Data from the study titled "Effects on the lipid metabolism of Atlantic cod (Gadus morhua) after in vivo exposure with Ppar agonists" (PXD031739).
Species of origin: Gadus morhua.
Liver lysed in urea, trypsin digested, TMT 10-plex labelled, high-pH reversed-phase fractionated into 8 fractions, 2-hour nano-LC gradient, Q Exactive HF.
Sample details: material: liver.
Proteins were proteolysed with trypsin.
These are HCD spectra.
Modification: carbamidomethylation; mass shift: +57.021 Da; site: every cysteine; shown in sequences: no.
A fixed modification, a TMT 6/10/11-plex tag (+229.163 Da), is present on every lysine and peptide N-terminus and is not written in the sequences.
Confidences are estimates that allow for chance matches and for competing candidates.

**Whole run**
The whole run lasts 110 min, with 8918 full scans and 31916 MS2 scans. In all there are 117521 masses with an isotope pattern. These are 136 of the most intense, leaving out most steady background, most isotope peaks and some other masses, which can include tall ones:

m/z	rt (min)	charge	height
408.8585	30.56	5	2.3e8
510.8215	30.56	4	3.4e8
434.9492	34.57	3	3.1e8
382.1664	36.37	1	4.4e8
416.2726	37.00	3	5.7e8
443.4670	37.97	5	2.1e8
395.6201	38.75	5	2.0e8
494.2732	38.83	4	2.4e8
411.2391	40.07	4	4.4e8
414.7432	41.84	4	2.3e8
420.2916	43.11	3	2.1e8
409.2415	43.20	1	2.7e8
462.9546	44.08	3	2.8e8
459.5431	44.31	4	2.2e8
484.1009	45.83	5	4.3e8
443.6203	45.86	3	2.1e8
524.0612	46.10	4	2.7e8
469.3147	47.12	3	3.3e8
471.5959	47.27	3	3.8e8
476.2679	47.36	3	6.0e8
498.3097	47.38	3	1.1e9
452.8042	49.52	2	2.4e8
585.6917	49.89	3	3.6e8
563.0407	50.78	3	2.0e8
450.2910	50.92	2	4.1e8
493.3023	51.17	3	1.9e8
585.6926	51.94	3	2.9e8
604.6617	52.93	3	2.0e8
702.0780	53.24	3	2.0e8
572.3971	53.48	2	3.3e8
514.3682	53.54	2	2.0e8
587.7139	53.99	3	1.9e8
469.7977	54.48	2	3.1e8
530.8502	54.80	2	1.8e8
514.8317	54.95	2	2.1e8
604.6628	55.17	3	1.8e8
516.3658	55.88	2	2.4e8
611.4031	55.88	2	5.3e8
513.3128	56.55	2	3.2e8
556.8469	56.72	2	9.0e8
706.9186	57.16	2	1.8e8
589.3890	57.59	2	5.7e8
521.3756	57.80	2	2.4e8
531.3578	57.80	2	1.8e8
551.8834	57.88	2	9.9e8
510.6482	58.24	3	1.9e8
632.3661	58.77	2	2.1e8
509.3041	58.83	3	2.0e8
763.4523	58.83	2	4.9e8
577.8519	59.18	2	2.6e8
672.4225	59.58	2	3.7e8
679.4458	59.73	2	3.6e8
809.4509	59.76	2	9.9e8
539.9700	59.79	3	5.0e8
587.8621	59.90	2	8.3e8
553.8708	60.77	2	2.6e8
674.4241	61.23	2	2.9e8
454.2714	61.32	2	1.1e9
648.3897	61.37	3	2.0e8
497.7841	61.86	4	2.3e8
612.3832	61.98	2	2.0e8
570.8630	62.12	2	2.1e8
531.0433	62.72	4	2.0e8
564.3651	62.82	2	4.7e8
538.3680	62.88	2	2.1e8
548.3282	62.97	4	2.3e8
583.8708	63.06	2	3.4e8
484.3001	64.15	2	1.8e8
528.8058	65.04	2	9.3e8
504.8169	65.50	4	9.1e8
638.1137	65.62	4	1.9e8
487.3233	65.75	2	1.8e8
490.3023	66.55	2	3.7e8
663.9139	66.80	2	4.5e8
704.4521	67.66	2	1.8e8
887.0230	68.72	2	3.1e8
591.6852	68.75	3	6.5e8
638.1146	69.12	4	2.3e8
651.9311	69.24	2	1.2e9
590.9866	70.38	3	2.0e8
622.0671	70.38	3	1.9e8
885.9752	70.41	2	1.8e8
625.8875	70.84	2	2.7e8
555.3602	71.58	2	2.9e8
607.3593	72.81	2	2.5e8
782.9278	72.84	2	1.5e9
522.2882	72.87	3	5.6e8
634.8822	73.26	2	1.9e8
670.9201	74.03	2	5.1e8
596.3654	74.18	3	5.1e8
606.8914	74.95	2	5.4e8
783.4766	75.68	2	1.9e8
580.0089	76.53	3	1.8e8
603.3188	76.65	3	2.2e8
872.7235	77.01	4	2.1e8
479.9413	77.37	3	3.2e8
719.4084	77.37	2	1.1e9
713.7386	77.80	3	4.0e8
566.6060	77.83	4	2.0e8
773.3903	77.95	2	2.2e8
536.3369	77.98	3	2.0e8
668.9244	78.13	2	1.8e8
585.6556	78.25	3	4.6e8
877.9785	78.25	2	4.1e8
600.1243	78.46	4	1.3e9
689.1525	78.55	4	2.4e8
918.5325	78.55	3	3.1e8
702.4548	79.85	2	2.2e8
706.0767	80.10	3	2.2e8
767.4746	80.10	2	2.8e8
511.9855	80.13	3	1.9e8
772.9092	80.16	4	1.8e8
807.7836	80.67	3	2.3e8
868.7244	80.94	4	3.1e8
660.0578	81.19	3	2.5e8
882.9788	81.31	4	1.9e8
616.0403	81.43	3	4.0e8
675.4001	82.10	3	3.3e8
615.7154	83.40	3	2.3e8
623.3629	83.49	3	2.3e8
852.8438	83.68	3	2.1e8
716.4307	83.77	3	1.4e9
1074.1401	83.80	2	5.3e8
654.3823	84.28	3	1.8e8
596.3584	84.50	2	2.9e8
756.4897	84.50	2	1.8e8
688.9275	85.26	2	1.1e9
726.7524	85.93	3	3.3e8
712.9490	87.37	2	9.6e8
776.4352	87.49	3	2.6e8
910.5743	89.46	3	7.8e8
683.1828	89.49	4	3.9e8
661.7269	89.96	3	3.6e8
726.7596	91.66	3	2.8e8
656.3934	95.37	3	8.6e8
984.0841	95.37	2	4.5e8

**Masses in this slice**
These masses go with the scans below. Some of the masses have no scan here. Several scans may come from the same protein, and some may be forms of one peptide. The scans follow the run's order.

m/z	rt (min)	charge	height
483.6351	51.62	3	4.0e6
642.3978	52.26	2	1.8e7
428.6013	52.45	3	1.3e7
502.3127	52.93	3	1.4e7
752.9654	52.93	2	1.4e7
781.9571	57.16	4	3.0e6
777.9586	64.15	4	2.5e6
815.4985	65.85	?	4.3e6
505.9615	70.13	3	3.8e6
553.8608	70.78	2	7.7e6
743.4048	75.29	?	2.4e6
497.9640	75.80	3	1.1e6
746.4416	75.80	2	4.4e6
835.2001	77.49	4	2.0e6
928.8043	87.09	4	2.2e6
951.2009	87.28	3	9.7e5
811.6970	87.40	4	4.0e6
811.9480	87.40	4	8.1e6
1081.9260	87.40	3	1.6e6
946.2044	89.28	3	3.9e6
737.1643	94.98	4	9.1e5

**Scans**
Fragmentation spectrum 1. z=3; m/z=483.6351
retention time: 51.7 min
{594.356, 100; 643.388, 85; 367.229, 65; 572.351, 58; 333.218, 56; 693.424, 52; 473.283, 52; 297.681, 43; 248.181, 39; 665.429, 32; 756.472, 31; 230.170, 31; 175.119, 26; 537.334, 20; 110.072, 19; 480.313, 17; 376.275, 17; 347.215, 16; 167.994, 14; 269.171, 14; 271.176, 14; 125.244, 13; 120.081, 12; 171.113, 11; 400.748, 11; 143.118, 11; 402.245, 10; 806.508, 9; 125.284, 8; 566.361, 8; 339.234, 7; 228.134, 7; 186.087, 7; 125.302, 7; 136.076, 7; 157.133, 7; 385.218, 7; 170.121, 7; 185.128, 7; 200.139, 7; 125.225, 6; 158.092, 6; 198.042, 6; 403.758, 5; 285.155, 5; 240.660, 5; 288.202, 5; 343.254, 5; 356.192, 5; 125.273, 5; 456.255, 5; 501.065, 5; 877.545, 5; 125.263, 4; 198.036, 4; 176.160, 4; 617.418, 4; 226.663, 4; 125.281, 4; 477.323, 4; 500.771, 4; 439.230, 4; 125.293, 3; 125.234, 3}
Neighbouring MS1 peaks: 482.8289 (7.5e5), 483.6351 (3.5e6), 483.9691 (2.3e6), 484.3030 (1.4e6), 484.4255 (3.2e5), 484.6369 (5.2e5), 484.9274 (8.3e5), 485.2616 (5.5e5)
Sequence: HLGGVLAVANIR (99%)
Protein: Prolyl endopeptidase (prep, A0A8C5CMU8)
Ion assignments: 110.07 [H immonium], 143.12 [internal LG-CO], 157.13 [internal LA-CO], 158.09 [y1-NH3], 171.11 [internal LG], 175.12 [y1], 185.13 [internal LA], 186.09 [internal AN], 200.14 [internal NI-CO], 228.13 [internal NI], 230.17 [intact tag], 240.66 [b2++], 269.17 [b3++], 271.18 [y2-NH3], 285.16 [internal VAN], 288.20 [y2], 297.68 [b4++], 339.23 [a1], 347.22 [b5++], 356.19 [internal AVAN], 367.23 [b1], 385.22 [y3-NH3], 402.25 [y3], 403.76 [b6++], 456.26 [y4-NH3], 473.28 [y4], 480.31 [b2], 537.33 [b3], 566.36 [a4], 572.35 [y5], 594.36 [b4], 643.39 [y6], 665.43 [a5], 693.42 [b5], 756.47 [y7], 806.51 [b6], 877.55 [b7]

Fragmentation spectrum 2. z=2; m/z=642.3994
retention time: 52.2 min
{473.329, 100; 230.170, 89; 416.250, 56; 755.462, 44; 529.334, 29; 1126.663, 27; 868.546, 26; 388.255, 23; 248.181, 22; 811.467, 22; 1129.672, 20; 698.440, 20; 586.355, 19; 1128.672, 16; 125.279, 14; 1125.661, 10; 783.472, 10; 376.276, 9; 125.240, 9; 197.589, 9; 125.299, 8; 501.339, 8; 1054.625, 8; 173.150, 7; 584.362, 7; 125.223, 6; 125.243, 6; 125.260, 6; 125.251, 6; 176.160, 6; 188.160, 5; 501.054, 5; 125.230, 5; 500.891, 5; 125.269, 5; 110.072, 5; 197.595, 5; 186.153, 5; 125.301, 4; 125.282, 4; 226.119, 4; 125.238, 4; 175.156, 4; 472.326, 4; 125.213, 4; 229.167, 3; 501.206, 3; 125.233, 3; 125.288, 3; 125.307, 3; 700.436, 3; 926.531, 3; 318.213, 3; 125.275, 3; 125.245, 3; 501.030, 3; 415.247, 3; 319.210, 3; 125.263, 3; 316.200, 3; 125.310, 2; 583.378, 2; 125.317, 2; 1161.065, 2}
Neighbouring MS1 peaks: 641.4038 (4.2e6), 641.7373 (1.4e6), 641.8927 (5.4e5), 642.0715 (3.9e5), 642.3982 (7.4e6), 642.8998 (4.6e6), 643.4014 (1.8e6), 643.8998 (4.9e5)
Sequence: WLGPQPK (98%)
Protein: Glutathione S-transferase kappa (gstk1, A0A8C4ZDY6)
Ion assignments: 226.12 [internal PQ], 230.17 [intact tag], 376.28 [y1], 388.26 [a1], 416.25 [b1], 473.33 [y2], 501.34 [a2], 529.33 [b2], 583.38 [y3-H2O], 584.36 [y3-NH3], 586.36 [b3], 698.44 [y4], 755.46 [y5], 783.47 [a5], 811.47 [b5], 868.55 [y6]

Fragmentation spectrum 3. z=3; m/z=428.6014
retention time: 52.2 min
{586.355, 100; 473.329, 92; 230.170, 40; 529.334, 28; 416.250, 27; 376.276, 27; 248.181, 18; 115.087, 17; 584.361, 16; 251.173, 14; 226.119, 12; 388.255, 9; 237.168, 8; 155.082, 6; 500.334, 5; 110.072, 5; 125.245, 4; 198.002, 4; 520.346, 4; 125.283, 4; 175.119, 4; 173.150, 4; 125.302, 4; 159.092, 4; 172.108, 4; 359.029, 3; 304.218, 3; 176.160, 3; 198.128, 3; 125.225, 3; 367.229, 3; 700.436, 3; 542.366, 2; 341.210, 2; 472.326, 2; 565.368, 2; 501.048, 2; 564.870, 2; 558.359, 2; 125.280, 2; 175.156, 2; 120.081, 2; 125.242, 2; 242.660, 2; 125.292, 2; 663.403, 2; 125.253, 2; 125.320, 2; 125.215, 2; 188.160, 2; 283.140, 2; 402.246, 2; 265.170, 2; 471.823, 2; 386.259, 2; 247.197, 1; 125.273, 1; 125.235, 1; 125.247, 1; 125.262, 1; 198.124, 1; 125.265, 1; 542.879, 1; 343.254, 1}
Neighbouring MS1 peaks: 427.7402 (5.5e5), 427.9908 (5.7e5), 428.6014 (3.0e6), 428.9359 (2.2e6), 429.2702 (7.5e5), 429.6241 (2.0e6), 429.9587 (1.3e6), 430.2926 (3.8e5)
Same neutral mass as scan 2, at another charge and at about the same time. Recurring here: scan 2's b1, b2, b3, y1 and y2.
Sequence: WLGPQPK (90%)
Protein: Glutathione S-transferase kappa (gstk1, A0A8C4ZDY6)
Ion assignments: 155.08 [internal GP], 159.09 [W immonium], 198.12 [internal PQ-CO], 226.12 [internal PQ], 230.17 [intact tag], 237.17 [y2++], 283.14 [internal GPQ], 341.21 [y4-NH3++], 376.28 [y1], 388.26 [a1], 416.25 [b1], 473.33 [y2], 529.33 [b2], 558.36 [a3], 584.36 [y3-NH3], 586.36 [b3]

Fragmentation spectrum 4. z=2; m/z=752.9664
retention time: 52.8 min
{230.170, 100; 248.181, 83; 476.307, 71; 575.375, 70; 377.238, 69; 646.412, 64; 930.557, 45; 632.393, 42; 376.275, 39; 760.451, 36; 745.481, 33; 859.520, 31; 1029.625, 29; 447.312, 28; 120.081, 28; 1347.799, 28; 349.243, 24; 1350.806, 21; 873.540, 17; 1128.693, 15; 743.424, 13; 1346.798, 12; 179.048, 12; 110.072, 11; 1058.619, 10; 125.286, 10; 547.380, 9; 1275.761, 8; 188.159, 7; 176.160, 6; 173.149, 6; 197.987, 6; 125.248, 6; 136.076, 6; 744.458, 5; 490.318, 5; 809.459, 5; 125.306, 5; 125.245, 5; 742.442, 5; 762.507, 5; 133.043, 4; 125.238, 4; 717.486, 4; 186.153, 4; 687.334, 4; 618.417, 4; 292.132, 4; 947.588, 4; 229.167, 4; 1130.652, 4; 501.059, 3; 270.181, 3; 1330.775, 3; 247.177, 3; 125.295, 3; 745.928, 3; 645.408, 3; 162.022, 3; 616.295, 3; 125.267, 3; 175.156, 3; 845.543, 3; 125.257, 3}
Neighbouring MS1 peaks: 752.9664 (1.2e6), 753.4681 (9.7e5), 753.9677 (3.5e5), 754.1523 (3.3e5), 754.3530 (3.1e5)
Sequence: FVVAVQGQAK (99%)
Protein: Glutathione S-transferase kappa (gstk1, A0A8C4ZDY6)
Ion assignments: 120.08 [F immonium], 230.17 [intact tag], 270.18 [internal VVA], 349.24 [a1], 376.28 [y1], 377.24 [b1], 447.31 [y2], 476.31 [b2], 547.38 [a3], 575.38 [b3], 618.42 [a4], 632.39 [y4], 646.41 [b4], 717.49 [a5], 743.42 [y5-NH3], 744.46 [prec-NH3++], 745.48 [b5], 760.45 [y5], 845.54 [a6], 859.52 [y6], 873.54 [b6], 930.56 [b7], 1029.63 [y8], 1058.62 [b8], 1128.69 [y9]

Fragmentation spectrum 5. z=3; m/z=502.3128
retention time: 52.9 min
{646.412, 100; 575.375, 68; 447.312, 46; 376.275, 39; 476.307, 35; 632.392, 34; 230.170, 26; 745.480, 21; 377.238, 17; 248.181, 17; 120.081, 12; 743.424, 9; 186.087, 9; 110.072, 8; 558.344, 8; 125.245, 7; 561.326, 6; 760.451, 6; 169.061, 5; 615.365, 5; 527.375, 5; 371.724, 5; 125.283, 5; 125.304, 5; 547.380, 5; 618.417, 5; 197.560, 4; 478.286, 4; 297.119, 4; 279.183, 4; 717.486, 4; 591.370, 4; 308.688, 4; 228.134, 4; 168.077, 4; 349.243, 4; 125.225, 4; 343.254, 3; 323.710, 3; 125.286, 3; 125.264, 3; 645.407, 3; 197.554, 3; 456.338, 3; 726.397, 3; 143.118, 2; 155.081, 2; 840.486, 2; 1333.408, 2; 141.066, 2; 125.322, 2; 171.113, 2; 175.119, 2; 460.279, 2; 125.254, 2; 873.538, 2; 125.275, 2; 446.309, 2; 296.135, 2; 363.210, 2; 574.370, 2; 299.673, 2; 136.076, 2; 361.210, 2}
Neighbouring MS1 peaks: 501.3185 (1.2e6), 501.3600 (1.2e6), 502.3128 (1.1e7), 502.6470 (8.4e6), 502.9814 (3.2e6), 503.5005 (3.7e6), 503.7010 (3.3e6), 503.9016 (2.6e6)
Same neutral mass as scan 4, at another charge and at about the same time. The peaks in common include that scan's b3, b4, b5, b6, y1, y2, y4 and y5.
Sequence: FVVAVQGQAK (99%)
Protein: Glutathione S-transferase kappa (gstk1, A0A8C4ZDY6)
Ion assignments: 120.08 [F immonium], 143.12 [internal VA-CO], 171.11 [internal VA], 186.09 [internal QG], 228.13 [internal VQ], 230.17 [intact tag], 349.24 [a1], 376.28 [y1], 377.24 [b1], 447.31 [y2], 476.31 [b2], 547.38 [a3], 558.34 [y3-NH3], 575.38 [b3], 615.37 [y4-NH3], 618.42 [a4], 632.39 [y4], 646.41 [b4], 717.49 [a5], 743.42 [y5-NH3], 745.48 [b5], 760.45 [y5], 873.54 [b6]

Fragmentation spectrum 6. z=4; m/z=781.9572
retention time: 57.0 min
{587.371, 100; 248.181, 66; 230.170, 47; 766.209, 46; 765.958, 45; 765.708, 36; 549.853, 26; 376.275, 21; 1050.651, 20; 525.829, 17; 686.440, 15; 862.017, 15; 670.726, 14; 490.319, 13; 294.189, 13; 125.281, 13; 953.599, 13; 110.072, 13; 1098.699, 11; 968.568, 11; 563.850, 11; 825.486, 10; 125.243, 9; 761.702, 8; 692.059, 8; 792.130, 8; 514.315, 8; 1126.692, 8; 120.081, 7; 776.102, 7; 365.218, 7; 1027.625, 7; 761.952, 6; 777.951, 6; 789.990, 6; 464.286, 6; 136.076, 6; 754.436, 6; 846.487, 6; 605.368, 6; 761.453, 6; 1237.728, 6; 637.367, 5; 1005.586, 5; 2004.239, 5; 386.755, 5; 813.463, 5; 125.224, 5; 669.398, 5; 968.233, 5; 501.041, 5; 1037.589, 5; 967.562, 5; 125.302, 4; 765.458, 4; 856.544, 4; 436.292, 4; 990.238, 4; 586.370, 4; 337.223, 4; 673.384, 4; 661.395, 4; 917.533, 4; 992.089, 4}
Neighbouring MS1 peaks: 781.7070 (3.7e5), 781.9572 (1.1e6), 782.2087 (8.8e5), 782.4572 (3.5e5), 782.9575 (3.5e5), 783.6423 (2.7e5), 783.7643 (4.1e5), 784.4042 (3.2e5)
Sequence: LRPGFLGGVM[Oxidation]QGSGNKPPGLVPNK selected as M+1 (99%)
Protein: Glutathione S-transferase kappa (gstk1, A0A8C4ZDY6)
Ion assignments: 120.08 [F immonium], 230.17 [intact tag], 294.19 [y3++], 365.22 [internal PPGL], 376.28 [y1], 464.29 [internal PPGLV], 490.32 [y2], 514.32 [b8++], 525.83 [y8++], 563.85 [b9++], 587.37 [y3], 637.37 [b10++], 686.44 [y4], 692.06 [b16+++], 765.71 [prec-CH4SO++++], 765.96 [prec-CH4SO++++ M+1], 766.21 [prec-CH4SO++++ M+2], 789.99 [y11++], 813.46 [b20+++], 846.49 [b21+++], 856.54 [y6], 862.02 [y13++], 917.53 [y14-NH3++], 953.60 [y7], 1027.63 [b8], 1037.59 [b16++], 1050.65 [y8], 1098.70 [a9], 1126.69 [b9]

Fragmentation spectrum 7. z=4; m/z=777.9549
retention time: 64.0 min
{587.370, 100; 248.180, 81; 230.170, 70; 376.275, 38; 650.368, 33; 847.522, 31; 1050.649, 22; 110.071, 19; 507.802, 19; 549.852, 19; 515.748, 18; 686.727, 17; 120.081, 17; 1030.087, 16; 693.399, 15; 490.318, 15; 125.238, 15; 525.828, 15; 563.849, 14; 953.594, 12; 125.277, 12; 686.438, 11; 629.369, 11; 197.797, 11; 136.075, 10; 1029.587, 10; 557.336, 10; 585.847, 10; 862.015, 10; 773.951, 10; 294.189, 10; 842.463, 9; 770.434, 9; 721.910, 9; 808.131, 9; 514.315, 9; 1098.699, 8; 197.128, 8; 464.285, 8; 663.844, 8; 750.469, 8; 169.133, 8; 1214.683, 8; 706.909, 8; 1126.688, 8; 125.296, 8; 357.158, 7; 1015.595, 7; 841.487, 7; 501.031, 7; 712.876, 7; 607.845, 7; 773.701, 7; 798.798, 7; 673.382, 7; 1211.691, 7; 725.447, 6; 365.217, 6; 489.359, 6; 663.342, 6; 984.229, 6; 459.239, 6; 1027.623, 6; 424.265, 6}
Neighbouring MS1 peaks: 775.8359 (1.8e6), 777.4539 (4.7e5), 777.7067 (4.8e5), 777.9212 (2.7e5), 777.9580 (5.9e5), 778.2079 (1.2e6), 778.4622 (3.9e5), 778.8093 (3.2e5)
Sequence: LRPGFLGGVMQGSGNKPPGLVPNK selected as M+1 (90%); LRPGFLGGVMQGSGN[Deamidated]KPPGLVPNK (10%)
Protein: Glutathione S-transferase kappa (gstk1, A0A8C4ZDY6)
Ion assignments (first sequence): 120.08 [F immonium], 230.17 [intact tag], 294.19 [y3++], 365.22 [internal PPGL], 376.28 [y1], 464.29 [internal PPGLV], 490.32 [y2], 514.32 [b8++], 525.83 [y8++], 563.85 [b9++], 587.37 [y3], 629.37 [b10++], 686.44 [y4], 686.73 [b16+++], 693.40 [b11++], 721.91 [b12++], 770.43 [b19+++], 808.13 [b20+++], 862.02 [y13++], 953.59 [y7], 1027.62 [b8], 1029.59 [b16++], 1030.09 [b16++ M+1], 1050.65 [y8], 1098.70 [a9], 1126.69 [b9], 1211.69 [b20++]

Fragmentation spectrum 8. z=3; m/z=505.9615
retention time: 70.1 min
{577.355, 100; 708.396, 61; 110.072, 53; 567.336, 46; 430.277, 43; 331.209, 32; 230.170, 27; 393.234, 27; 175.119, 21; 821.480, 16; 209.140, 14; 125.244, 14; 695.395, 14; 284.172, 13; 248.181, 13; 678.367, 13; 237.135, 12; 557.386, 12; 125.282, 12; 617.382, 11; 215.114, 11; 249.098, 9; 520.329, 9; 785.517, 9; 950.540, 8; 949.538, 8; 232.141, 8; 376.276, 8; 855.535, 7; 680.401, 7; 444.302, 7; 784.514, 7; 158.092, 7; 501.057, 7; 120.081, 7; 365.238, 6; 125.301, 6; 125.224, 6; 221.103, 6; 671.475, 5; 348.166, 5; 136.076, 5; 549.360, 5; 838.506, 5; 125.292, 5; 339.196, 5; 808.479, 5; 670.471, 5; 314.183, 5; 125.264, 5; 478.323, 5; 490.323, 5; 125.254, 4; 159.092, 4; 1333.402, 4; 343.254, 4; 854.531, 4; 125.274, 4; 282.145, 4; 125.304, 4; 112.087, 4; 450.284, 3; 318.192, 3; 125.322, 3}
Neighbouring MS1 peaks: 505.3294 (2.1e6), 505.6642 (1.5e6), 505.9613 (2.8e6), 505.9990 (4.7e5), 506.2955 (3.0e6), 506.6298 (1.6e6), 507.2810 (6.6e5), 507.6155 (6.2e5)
Sequence: YLAMLQHVVGR (99%)
Protein: Prolyl endopeptidase (prep, A0A8C5CMU8)
Ion assignments: 110.07 [H immonium], 112.09 [R-NH3 immonium], 136.08 [Y immonium], 158.09 [y1-NH3], 175.12 [y1], 209.14 [internal HV-CO], 215.11 [y2-NH3], 230.17 [intact tag], 232.14 [y2], 237.14 [internal HV], 284.17 [y5++], 314.18 [y3-NH3], 331.21 [y3], 365.24 [a1], 393.23 [b1], 430.28 [y4], 478.32 [a2], 549.36 [a3], 567.34 [y5], 577.36 [b3], 678.37 [y6-NH3], 680.40 [a4], 695.40 [y6], 708.40 [b4], 808.48 [y7], 821.48 [b5], 949.54 [b6], 950.54 [b6 M+1]

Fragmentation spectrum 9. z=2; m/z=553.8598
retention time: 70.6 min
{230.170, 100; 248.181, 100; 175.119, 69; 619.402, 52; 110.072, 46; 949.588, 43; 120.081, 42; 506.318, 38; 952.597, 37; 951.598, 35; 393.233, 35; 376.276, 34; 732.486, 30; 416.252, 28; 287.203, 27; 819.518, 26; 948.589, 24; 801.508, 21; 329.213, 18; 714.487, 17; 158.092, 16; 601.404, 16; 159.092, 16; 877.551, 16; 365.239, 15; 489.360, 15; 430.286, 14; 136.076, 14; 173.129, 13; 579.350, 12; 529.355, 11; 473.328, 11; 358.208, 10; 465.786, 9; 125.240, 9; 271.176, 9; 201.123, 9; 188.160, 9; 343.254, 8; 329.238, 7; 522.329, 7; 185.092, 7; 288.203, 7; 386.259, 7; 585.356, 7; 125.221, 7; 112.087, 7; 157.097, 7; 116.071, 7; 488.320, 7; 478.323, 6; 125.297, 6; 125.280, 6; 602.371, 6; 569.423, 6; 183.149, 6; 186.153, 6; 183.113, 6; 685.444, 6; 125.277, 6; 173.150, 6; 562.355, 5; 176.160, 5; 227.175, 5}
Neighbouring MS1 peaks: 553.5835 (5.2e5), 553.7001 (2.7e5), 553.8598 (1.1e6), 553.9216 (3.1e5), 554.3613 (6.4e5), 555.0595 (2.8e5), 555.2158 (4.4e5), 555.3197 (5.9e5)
Sequence: YILLSIR (99%)
Protein: Prolyl endopeptidase (prep, A0A8C5CMU8)
Ion assignments: 112.09 [R-NH3 immonium], 136.08 [Y immonium], 158.09 [y1-NH3], 175.12 [y1], 230.17 [intact tag], 271.18 [y2-NH3], 288.20 [y2], 358.21 [y3-NH3], 365.24 [a1], 393.23 [b1], 478.32 [a2], 488.32 [y4], 506.32 [b2], 601.40 [y5], 619.40 [b3], 714.49 [y6], 732.49 [b4], 801.51 [b5-H2O], 819.52 [b5]

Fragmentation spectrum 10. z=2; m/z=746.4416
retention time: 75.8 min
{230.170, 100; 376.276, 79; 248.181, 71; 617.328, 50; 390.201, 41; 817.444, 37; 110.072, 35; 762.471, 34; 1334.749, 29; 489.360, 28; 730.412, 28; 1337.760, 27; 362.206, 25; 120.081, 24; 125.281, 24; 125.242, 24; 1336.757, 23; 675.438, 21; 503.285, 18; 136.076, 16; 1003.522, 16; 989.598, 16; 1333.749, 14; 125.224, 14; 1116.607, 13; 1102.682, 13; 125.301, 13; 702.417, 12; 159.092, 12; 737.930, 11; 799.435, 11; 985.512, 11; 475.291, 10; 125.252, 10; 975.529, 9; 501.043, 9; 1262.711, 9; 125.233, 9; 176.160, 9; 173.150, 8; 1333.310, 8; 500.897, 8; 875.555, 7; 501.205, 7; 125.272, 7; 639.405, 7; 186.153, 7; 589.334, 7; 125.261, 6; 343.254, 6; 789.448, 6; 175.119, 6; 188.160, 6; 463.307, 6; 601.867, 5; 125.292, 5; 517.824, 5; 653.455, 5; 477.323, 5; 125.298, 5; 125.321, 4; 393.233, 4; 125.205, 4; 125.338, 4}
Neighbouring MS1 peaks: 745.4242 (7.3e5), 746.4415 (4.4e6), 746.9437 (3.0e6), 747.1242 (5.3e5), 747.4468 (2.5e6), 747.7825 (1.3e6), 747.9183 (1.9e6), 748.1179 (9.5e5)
Sequence: CLNLSWIK (99%)
Protein: Prolyl endopeptidase (prep, A0A8C5CMU8)
Ion assignments: 159.09 [W immonium], 230.17 [intact tag], 362.21 [a1], 376.28 [y1], 390.20 [b1], 475.29 [a2], 489.36 [y2], 503.29 [b2], 589.33 [a3], 617.33 [b3], 675.44 [y3], 702.42 [a4], 730.41 [b4], 737.93 [prec-NH3++], 762.47 [y4], 789.45 [a5], 799.44 [b5-H2O], 817.44 [b5], 875.56 [y5], 975.53 [a6], 985.51 [b6-H2O], 989.60 [y6], 1003.52 [b6], 1102.68 [y7], 1116.61 [b7]

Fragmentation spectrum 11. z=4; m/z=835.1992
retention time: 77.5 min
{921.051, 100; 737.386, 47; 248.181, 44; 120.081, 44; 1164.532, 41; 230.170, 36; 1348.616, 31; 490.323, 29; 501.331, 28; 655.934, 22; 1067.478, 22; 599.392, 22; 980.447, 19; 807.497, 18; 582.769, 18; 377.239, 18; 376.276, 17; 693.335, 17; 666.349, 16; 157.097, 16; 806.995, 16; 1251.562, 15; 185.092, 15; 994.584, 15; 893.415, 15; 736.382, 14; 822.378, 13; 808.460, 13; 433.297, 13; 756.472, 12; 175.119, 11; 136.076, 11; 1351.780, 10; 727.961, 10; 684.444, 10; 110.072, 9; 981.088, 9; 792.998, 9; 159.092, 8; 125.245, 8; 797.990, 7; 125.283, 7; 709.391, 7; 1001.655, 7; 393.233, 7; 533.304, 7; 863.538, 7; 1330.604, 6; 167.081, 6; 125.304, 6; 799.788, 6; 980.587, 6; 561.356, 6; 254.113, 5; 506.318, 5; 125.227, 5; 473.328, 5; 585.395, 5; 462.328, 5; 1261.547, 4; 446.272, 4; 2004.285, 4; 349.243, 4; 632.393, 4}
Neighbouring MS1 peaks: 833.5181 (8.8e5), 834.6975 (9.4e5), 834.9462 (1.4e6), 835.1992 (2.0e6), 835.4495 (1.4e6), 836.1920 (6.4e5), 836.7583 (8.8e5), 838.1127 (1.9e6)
Sequence: FLPGKPVLGSGTLDFPSPSSAECSSLAR selected as M+2 (99%)
Protein: NFU1 iron-sulfur cluster scaffold homolog, mitochondrial (zgc:110319, A0A8C4ZLR1)
Ion assignments: 120.08 [F immonium], 157.10 [internal PS-CO], 167.08 [internal PS-H2O], 175.12 [y1], 185.09 [internal PS], 230.17 [intact tag], 349.24 [a1], 377.24 [b1], 446.27 [y4], 462.33 [a2], 490.32 [b2], 501.33 [b5++], 533.30 [y5], 582.77 [y11++], 599.39 [b7++], 655.93 [b8++], 684.44 [b9++], 693.34 [y6], 727.96 [b10++], 756.47 [b11++], 797.99 [b12-H2O++], 807.00 [b12++], 807.50 [b12++ M+1], 822.38 [y7], 863.54 [b13++], 893.42 [y8], 921.05 [b14++], 980.45 [y9], 994.58 [b15++], 1001.66 [b5], 1067.48 [y10], 1164.53 [y11], 1251.56 [y12], 1330.60 [y13-H2O], 1348.62 [y13]

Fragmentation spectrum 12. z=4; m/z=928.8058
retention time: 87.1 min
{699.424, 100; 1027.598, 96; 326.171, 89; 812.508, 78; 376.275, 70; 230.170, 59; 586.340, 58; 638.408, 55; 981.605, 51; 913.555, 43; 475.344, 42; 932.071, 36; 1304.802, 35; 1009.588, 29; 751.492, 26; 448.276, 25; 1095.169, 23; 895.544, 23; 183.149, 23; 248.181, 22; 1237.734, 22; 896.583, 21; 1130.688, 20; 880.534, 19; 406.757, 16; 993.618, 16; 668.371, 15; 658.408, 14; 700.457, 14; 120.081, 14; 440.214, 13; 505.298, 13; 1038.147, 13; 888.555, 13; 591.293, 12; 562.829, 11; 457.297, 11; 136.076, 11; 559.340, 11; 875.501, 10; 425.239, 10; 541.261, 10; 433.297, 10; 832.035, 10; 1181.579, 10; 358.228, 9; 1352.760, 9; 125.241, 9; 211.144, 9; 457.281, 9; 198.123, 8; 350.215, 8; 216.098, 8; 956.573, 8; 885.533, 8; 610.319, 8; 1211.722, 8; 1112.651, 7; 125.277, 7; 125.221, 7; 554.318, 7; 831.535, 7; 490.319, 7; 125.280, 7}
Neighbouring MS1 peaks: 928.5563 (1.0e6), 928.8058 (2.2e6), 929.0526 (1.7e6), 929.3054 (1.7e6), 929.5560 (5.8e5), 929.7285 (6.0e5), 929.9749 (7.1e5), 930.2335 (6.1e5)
Sequence: QVEIITNPIDVANIVSNKPTILEIYVK selected as M+1 (99%)
Protein: Uncharacterized protein (A0A8C5CR27)
Ion assignments: 136.08 [Y immonium], 183.15 [internal PI-CO], 211.14 [internal PI], 216.10 [internal TN], 230.17 [intact tag], 326.17 [internal PID], 358.23 [b1], 376.28 [y1], 425.24 [internal PIDV], 440.21 [internal NPID], 457.30 [b2], 475.34 [y2], 554.32 [internal PTILE], 559.34 [internal SNK], 586.34 [b3], 610.32 [internal PIDVAN], 638.41 [y3], 658.41 [internal VSNK], 699.42 [b4], 751.49 [y4], 812.51 [b5], 831.54 [y10++], 832.04 [y10++ M+1], 880.53 [y5], 888.56 [y11++], 895.54 [y20+++], 913.56 [b6], 932.07 [y12++], 981.61 [y13++], 993.62 [y6], 1009.59 [b7-H2O], 1027.60 [b7], 1038.15 [y14++], 1095.17 [y15++], 1130.69 [y16++], 1237.73 [b9], 1304.80 [y9], 1352.76 [b10]

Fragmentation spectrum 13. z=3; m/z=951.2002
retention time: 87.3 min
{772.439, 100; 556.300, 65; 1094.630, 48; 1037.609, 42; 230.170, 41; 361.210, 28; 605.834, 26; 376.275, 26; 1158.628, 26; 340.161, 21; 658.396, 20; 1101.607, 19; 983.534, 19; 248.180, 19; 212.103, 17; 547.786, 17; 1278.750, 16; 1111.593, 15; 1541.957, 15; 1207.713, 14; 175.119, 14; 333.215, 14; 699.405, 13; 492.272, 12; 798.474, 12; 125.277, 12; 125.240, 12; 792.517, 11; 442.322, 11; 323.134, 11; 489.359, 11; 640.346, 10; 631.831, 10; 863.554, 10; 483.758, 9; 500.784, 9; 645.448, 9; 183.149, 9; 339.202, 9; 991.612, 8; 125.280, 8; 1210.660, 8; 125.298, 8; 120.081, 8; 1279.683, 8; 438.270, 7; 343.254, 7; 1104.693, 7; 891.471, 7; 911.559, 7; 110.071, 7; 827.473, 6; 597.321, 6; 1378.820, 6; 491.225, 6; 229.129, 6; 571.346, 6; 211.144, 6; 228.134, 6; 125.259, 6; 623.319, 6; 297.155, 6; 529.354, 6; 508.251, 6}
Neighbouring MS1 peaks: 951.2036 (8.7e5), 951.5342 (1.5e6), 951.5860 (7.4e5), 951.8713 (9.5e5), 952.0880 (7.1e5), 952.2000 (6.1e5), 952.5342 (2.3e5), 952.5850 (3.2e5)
Sequence: LVSENPNQVSLVALGPLTNLAM[Oxidation]AVR (99%)
Protein: Si:ch211-201h21.5 (si:ch211-201h21.5, A0A8C4Z2N8)
Ion assignments: 175.12 [y1], 230.17 [intact tag], 339.20 [internal ALGP], 340.16 [internal PNQ], 343.25 [b1], 442.32 [b2], 529.35 [b3], 658.40 [b4], 772.44 [b5], 827.47 [y8-CH4SO], 891.47 [y8], 983.53 [b7], 1037.61 [y10-CH4SO], 1094.63 [y11-CH4SO], 1101.61 [y10], 1111.59 [b8], 1158.63 [y11], 1207.71 [y12-CH4SO], 1210.66 [b9], 1278.75 [y13-CH4SO], 1279.68 [b10-H2O]

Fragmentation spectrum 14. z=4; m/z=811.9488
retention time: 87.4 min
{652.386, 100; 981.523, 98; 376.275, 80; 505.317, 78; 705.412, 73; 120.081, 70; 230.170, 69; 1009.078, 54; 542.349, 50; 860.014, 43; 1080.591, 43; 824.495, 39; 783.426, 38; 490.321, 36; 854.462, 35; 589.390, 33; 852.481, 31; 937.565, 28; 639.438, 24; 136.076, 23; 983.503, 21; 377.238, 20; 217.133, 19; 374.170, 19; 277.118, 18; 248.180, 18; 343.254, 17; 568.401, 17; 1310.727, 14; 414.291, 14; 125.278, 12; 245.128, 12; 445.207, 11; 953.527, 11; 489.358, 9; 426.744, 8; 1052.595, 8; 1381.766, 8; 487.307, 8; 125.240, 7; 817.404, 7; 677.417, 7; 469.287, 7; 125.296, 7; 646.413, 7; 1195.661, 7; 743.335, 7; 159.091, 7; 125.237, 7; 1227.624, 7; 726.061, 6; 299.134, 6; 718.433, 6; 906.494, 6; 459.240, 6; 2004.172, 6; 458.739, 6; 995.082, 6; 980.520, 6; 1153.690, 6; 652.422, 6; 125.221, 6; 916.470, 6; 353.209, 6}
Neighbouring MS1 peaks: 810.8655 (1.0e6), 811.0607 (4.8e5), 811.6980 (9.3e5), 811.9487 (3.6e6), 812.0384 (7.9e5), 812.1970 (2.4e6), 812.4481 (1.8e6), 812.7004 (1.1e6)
Sequence: LAQYFEVPLKAPSNPFEAMFEK selected as M+1 (99%)
Protein: Glutathione S-transferase kappa (gstk1, A0A8C4ZDY6)
Ion assignments: 120.08 [F immonium], 136.08 [Y immonium], 217.13 [internal PF-CO], 230.17 [intact tag], 245.13 [internal PF], 277.12 [internal FE], 299.13 [internal PSN], 343.25 [b1], 374.17 [internal PFE], 376.28 [y1], 414.29 [b2], 445.21 [internal PFEA], 487.31 [y2-H2O], 505.32 [y2], 542.35 [b3], 568.40 [internal PLK], 639.44 [internal PLKA], 652.39 [y3], 677.42 [a4], 705.41 [b4], 783.43 [y4], 824.50 [b10++], 852.48 [b5], 854.46 [y5], 860.01 [b11++], 953.53 [a6], 981.52 [b6], 983.50 [y6], 1009.08 [b14++], 1052.60 [a7], 1080.59 [b7], 1195.66 [b17++], 1227.62 [y8]

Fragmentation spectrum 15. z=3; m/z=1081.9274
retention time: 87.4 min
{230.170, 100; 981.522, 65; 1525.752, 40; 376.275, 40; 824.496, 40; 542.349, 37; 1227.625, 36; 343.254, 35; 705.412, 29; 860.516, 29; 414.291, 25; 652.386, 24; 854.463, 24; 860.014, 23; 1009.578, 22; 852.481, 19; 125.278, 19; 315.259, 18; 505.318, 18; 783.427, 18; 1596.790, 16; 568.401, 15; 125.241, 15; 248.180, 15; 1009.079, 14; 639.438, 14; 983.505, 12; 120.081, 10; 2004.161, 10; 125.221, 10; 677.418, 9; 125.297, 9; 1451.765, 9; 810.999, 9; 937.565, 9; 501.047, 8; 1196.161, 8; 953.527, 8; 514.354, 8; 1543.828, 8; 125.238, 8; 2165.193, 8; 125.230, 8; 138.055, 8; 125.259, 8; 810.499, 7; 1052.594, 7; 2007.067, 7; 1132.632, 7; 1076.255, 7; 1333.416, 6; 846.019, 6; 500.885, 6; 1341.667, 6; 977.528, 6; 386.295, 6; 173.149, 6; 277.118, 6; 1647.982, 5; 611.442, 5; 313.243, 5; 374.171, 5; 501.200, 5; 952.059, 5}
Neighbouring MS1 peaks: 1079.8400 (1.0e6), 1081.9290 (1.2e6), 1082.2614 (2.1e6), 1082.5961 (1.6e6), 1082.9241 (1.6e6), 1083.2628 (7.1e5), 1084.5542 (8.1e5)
Sequence: LAQYFEVPLKAPSNPFEAMFEK (99%)
Protein: Glutathione S-transferase kappa (gstk1, A0A8C4ZDY6)
Ion assignments: 120.08 [F immonium], 230.17 [intact tag], 277.12 [internal FE], 315.26 [a1], 343.25 [b1], 374.17 [internal PFE], 376.28 [y1], 386.30 [a2], 414.29 [b2], 505.32 [y2], 514.35 [a3], 542.35 [b3], 568.40 [internal PLK], 639.44 [internal PLKA], 652.39 [y3], 677.42 [a4], 705.41 [b4], 783.43 [y4], 824.50 [b10++], 852.48 [b5], 854.46 [y5], 860.01 [b11++], 860.52 [b11++ M+1], 952.06 [b13++], 953.53 [a6], 977.53 [y13++], 981.52 [b6], 983.51 [y6], 1009.08 [b14++], 1009.58 [b14++ M+1], 1076.26 [prec-NH3+++], 1227.63 [y8], 1341.67 [y9], 1525.75 [y11], 1596.79 [y12], 1647.98 [b10]

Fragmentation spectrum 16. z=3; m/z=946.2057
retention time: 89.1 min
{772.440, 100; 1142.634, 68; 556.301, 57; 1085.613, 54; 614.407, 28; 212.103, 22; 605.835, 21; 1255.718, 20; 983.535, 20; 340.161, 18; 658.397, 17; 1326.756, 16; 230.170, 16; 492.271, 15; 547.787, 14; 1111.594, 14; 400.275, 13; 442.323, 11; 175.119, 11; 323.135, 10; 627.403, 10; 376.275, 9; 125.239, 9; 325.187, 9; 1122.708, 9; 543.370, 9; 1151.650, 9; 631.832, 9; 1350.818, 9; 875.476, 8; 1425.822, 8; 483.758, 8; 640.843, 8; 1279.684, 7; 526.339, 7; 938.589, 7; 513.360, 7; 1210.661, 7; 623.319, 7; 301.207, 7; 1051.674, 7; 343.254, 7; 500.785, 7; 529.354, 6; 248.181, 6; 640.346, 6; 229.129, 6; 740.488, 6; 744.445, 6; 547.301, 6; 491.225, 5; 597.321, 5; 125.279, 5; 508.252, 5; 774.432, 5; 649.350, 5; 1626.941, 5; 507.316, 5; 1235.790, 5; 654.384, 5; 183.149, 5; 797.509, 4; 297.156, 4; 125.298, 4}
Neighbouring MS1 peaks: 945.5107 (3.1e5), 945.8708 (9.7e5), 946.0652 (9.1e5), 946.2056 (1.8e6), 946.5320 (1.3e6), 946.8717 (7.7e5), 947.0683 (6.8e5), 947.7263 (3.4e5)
Sequence: LVSENPNQVSLVALGPLTNLAMAVR selected as M+1 (99%)
Protein: Si:ch211-201h21.5 (si:ch211-201h21.5, A0A8C4Z2N8)
Ion assignments: 175.12 [y1], 212.10 [internal NP], 230.17 [intact tag], 340.16 [internal PNQ], 343.25 [b1], 442.32 [b2], 529.35 [b3], 547.30 [y5], 658.40 [b4], 744.45 [a5], 772.44 [b5], 774.43 [y7], 875.48 [y8], 983.54 [b7], 1085.61 [y10], 1111.59 [b8], 1142.63 [y11], 1210.66 [b9], 1255.72 [y12], 1279.68 [b10-H2O], 1326.76 [y13], 1425.82 [y14]

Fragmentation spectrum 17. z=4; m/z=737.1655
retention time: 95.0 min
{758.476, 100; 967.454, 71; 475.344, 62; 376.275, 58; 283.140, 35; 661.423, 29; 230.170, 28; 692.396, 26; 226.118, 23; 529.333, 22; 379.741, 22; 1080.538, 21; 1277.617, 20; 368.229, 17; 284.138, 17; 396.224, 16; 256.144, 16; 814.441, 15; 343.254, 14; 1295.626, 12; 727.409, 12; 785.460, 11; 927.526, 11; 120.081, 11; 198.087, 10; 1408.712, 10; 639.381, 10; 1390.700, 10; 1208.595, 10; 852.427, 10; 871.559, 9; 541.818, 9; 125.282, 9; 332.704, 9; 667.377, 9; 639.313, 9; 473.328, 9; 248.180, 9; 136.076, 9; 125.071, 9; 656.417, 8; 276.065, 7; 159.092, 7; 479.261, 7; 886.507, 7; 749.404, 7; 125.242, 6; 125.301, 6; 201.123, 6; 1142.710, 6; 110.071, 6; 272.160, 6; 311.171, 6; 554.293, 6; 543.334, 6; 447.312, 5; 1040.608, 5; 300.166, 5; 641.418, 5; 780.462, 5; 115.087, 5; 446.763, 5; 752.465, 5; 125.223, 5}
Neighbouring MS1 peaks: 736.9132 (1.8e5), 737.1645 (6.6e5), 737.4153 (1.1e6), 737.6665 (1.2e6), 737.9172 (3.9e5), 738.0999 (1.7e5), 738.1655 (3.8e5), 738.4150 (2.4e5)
Sequence: LWYCDLQSLPQGITGLLPWVK (99%)
Protein: Prolyl endopeptidase (prep, A0A8C5CMU8)
Ion assignments: 136.08 [Y immonium], 159.09 [W immonium], 201.12 [internal SL], 226.12 [internal PQ], 230.17 [intact tag], 256.14 [internal PW-CO], 272.16 [internal GIT], 276.07 [internal CD], 283.14 [internal PQG], 284.14 [internal PW], 343.25 [b1], 376.28 [y1], 379.74 [y4++], 396.22 [internal LPQG], 475.34 [y2], 529.33 [b2], 554.29 [internal PQGITG], 661.42 [y3], 692.40 [b3], 758.48 [y4], 852.43 [b4], 871.56 [y5], 967.45 [b5], 1080.54 [b6], 1142.71 [y8], 1208.60 [b7], 1277.62 [b8-H2O], 1295.63 [b8], 1390.70 [b9-H2O], 1408.71 [b9]
Likely also present: EALIETLTAILSPVQEVR (3+), giving 543.33 [b3], 656.42 [b4], 727.41 [y6], 785.46 [b5], 814.44 [y7], 886.51 [b6], 927.53 [y8], 1040.61 [y9]

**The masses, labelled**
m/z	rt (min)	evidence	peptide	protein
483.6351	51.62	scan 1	HLGGVLAVANIR	prep
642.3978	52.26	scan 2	WLGPQPK	gstk1
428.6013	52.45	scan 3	WLGPQPK	gstk1
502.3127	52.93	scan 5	FVVAVQGQAK	gstk1
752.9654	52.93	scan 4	FVVAVQGQAK	gstk1
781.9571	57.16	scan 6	LRPGFLGGVM[Oxidation]QGSGNKPPGLVPNK selected as M+1	gstk1
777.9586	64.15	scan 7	LRPGFLGGVMQGSGNKPPGLVPNK selected as M+1	gstk1
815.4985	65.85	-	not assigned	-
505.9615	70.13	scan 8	YLAMLQHVVGR	prep
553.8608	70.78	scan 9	YILLSIR	prep
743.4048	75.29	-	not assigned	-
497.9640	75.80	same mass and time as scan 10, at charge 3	CLNLSWIK	prep
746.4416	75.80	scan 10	CLNLSWIK	prep
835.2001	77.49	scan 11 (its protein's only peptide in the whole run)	FLPGKPVLGSGTLDFPSPSSAECSSLAR selected as M+2	NFU1 iron-sulfur cluster scaffold homolog, mitochondrial (A0A8C4ZLR1) (rests on one peptide)
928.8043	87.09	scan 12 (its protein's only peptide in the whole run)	QVEIITNPIDVANIVSNKPTILEIYVK selected as M+1	Uncharacterized protein (A0A8C5CR27) (rests on one peptide)
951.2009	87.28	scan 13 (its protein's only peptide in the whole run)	LVSENPNQVSLVALGPLTNLAM[Oxidation]AVR	si:ch211-201h21.5 (rests on one peptide)
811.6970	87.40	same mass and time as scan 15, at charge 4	LAQYFEVPLKAPSNPFEAMFEK	gstk1
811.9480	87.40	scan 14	LAQYFEVPLKAPSNPFEAMFEK selected as M+1	gstk1
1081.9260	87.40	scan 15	LAQYFEVPLKAPSNPFEAMFEK	gstk1
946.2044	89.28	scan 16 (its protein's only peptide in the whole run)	LVSENPNQVSLVALGPLTNLAMAVR selected as M+1	si:ch211-201h21.5 (rests on one peptide)
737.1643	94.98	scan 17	LWYCDLQSLPQGITGLLPWVK	prep

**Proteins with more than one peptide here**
- Scans 1, 8, 9, 10 and 17: 5 peptides of Prolyl endopeptidase (prep, A0A8C5CMU8). These scans cover residues 373-379, 388-408, 621-632, 779-789 and 830-837 of its 837 residues.
- Scans 2, 3, 4, 5, 6, 7, 14 and 15: 4 peptides of Glutathione S-transferase kappa (gstk1, A0A8C4ZDY6). These scans cover residues 38-61, 72-93, 101-110 and 215-221 of its 227 residues.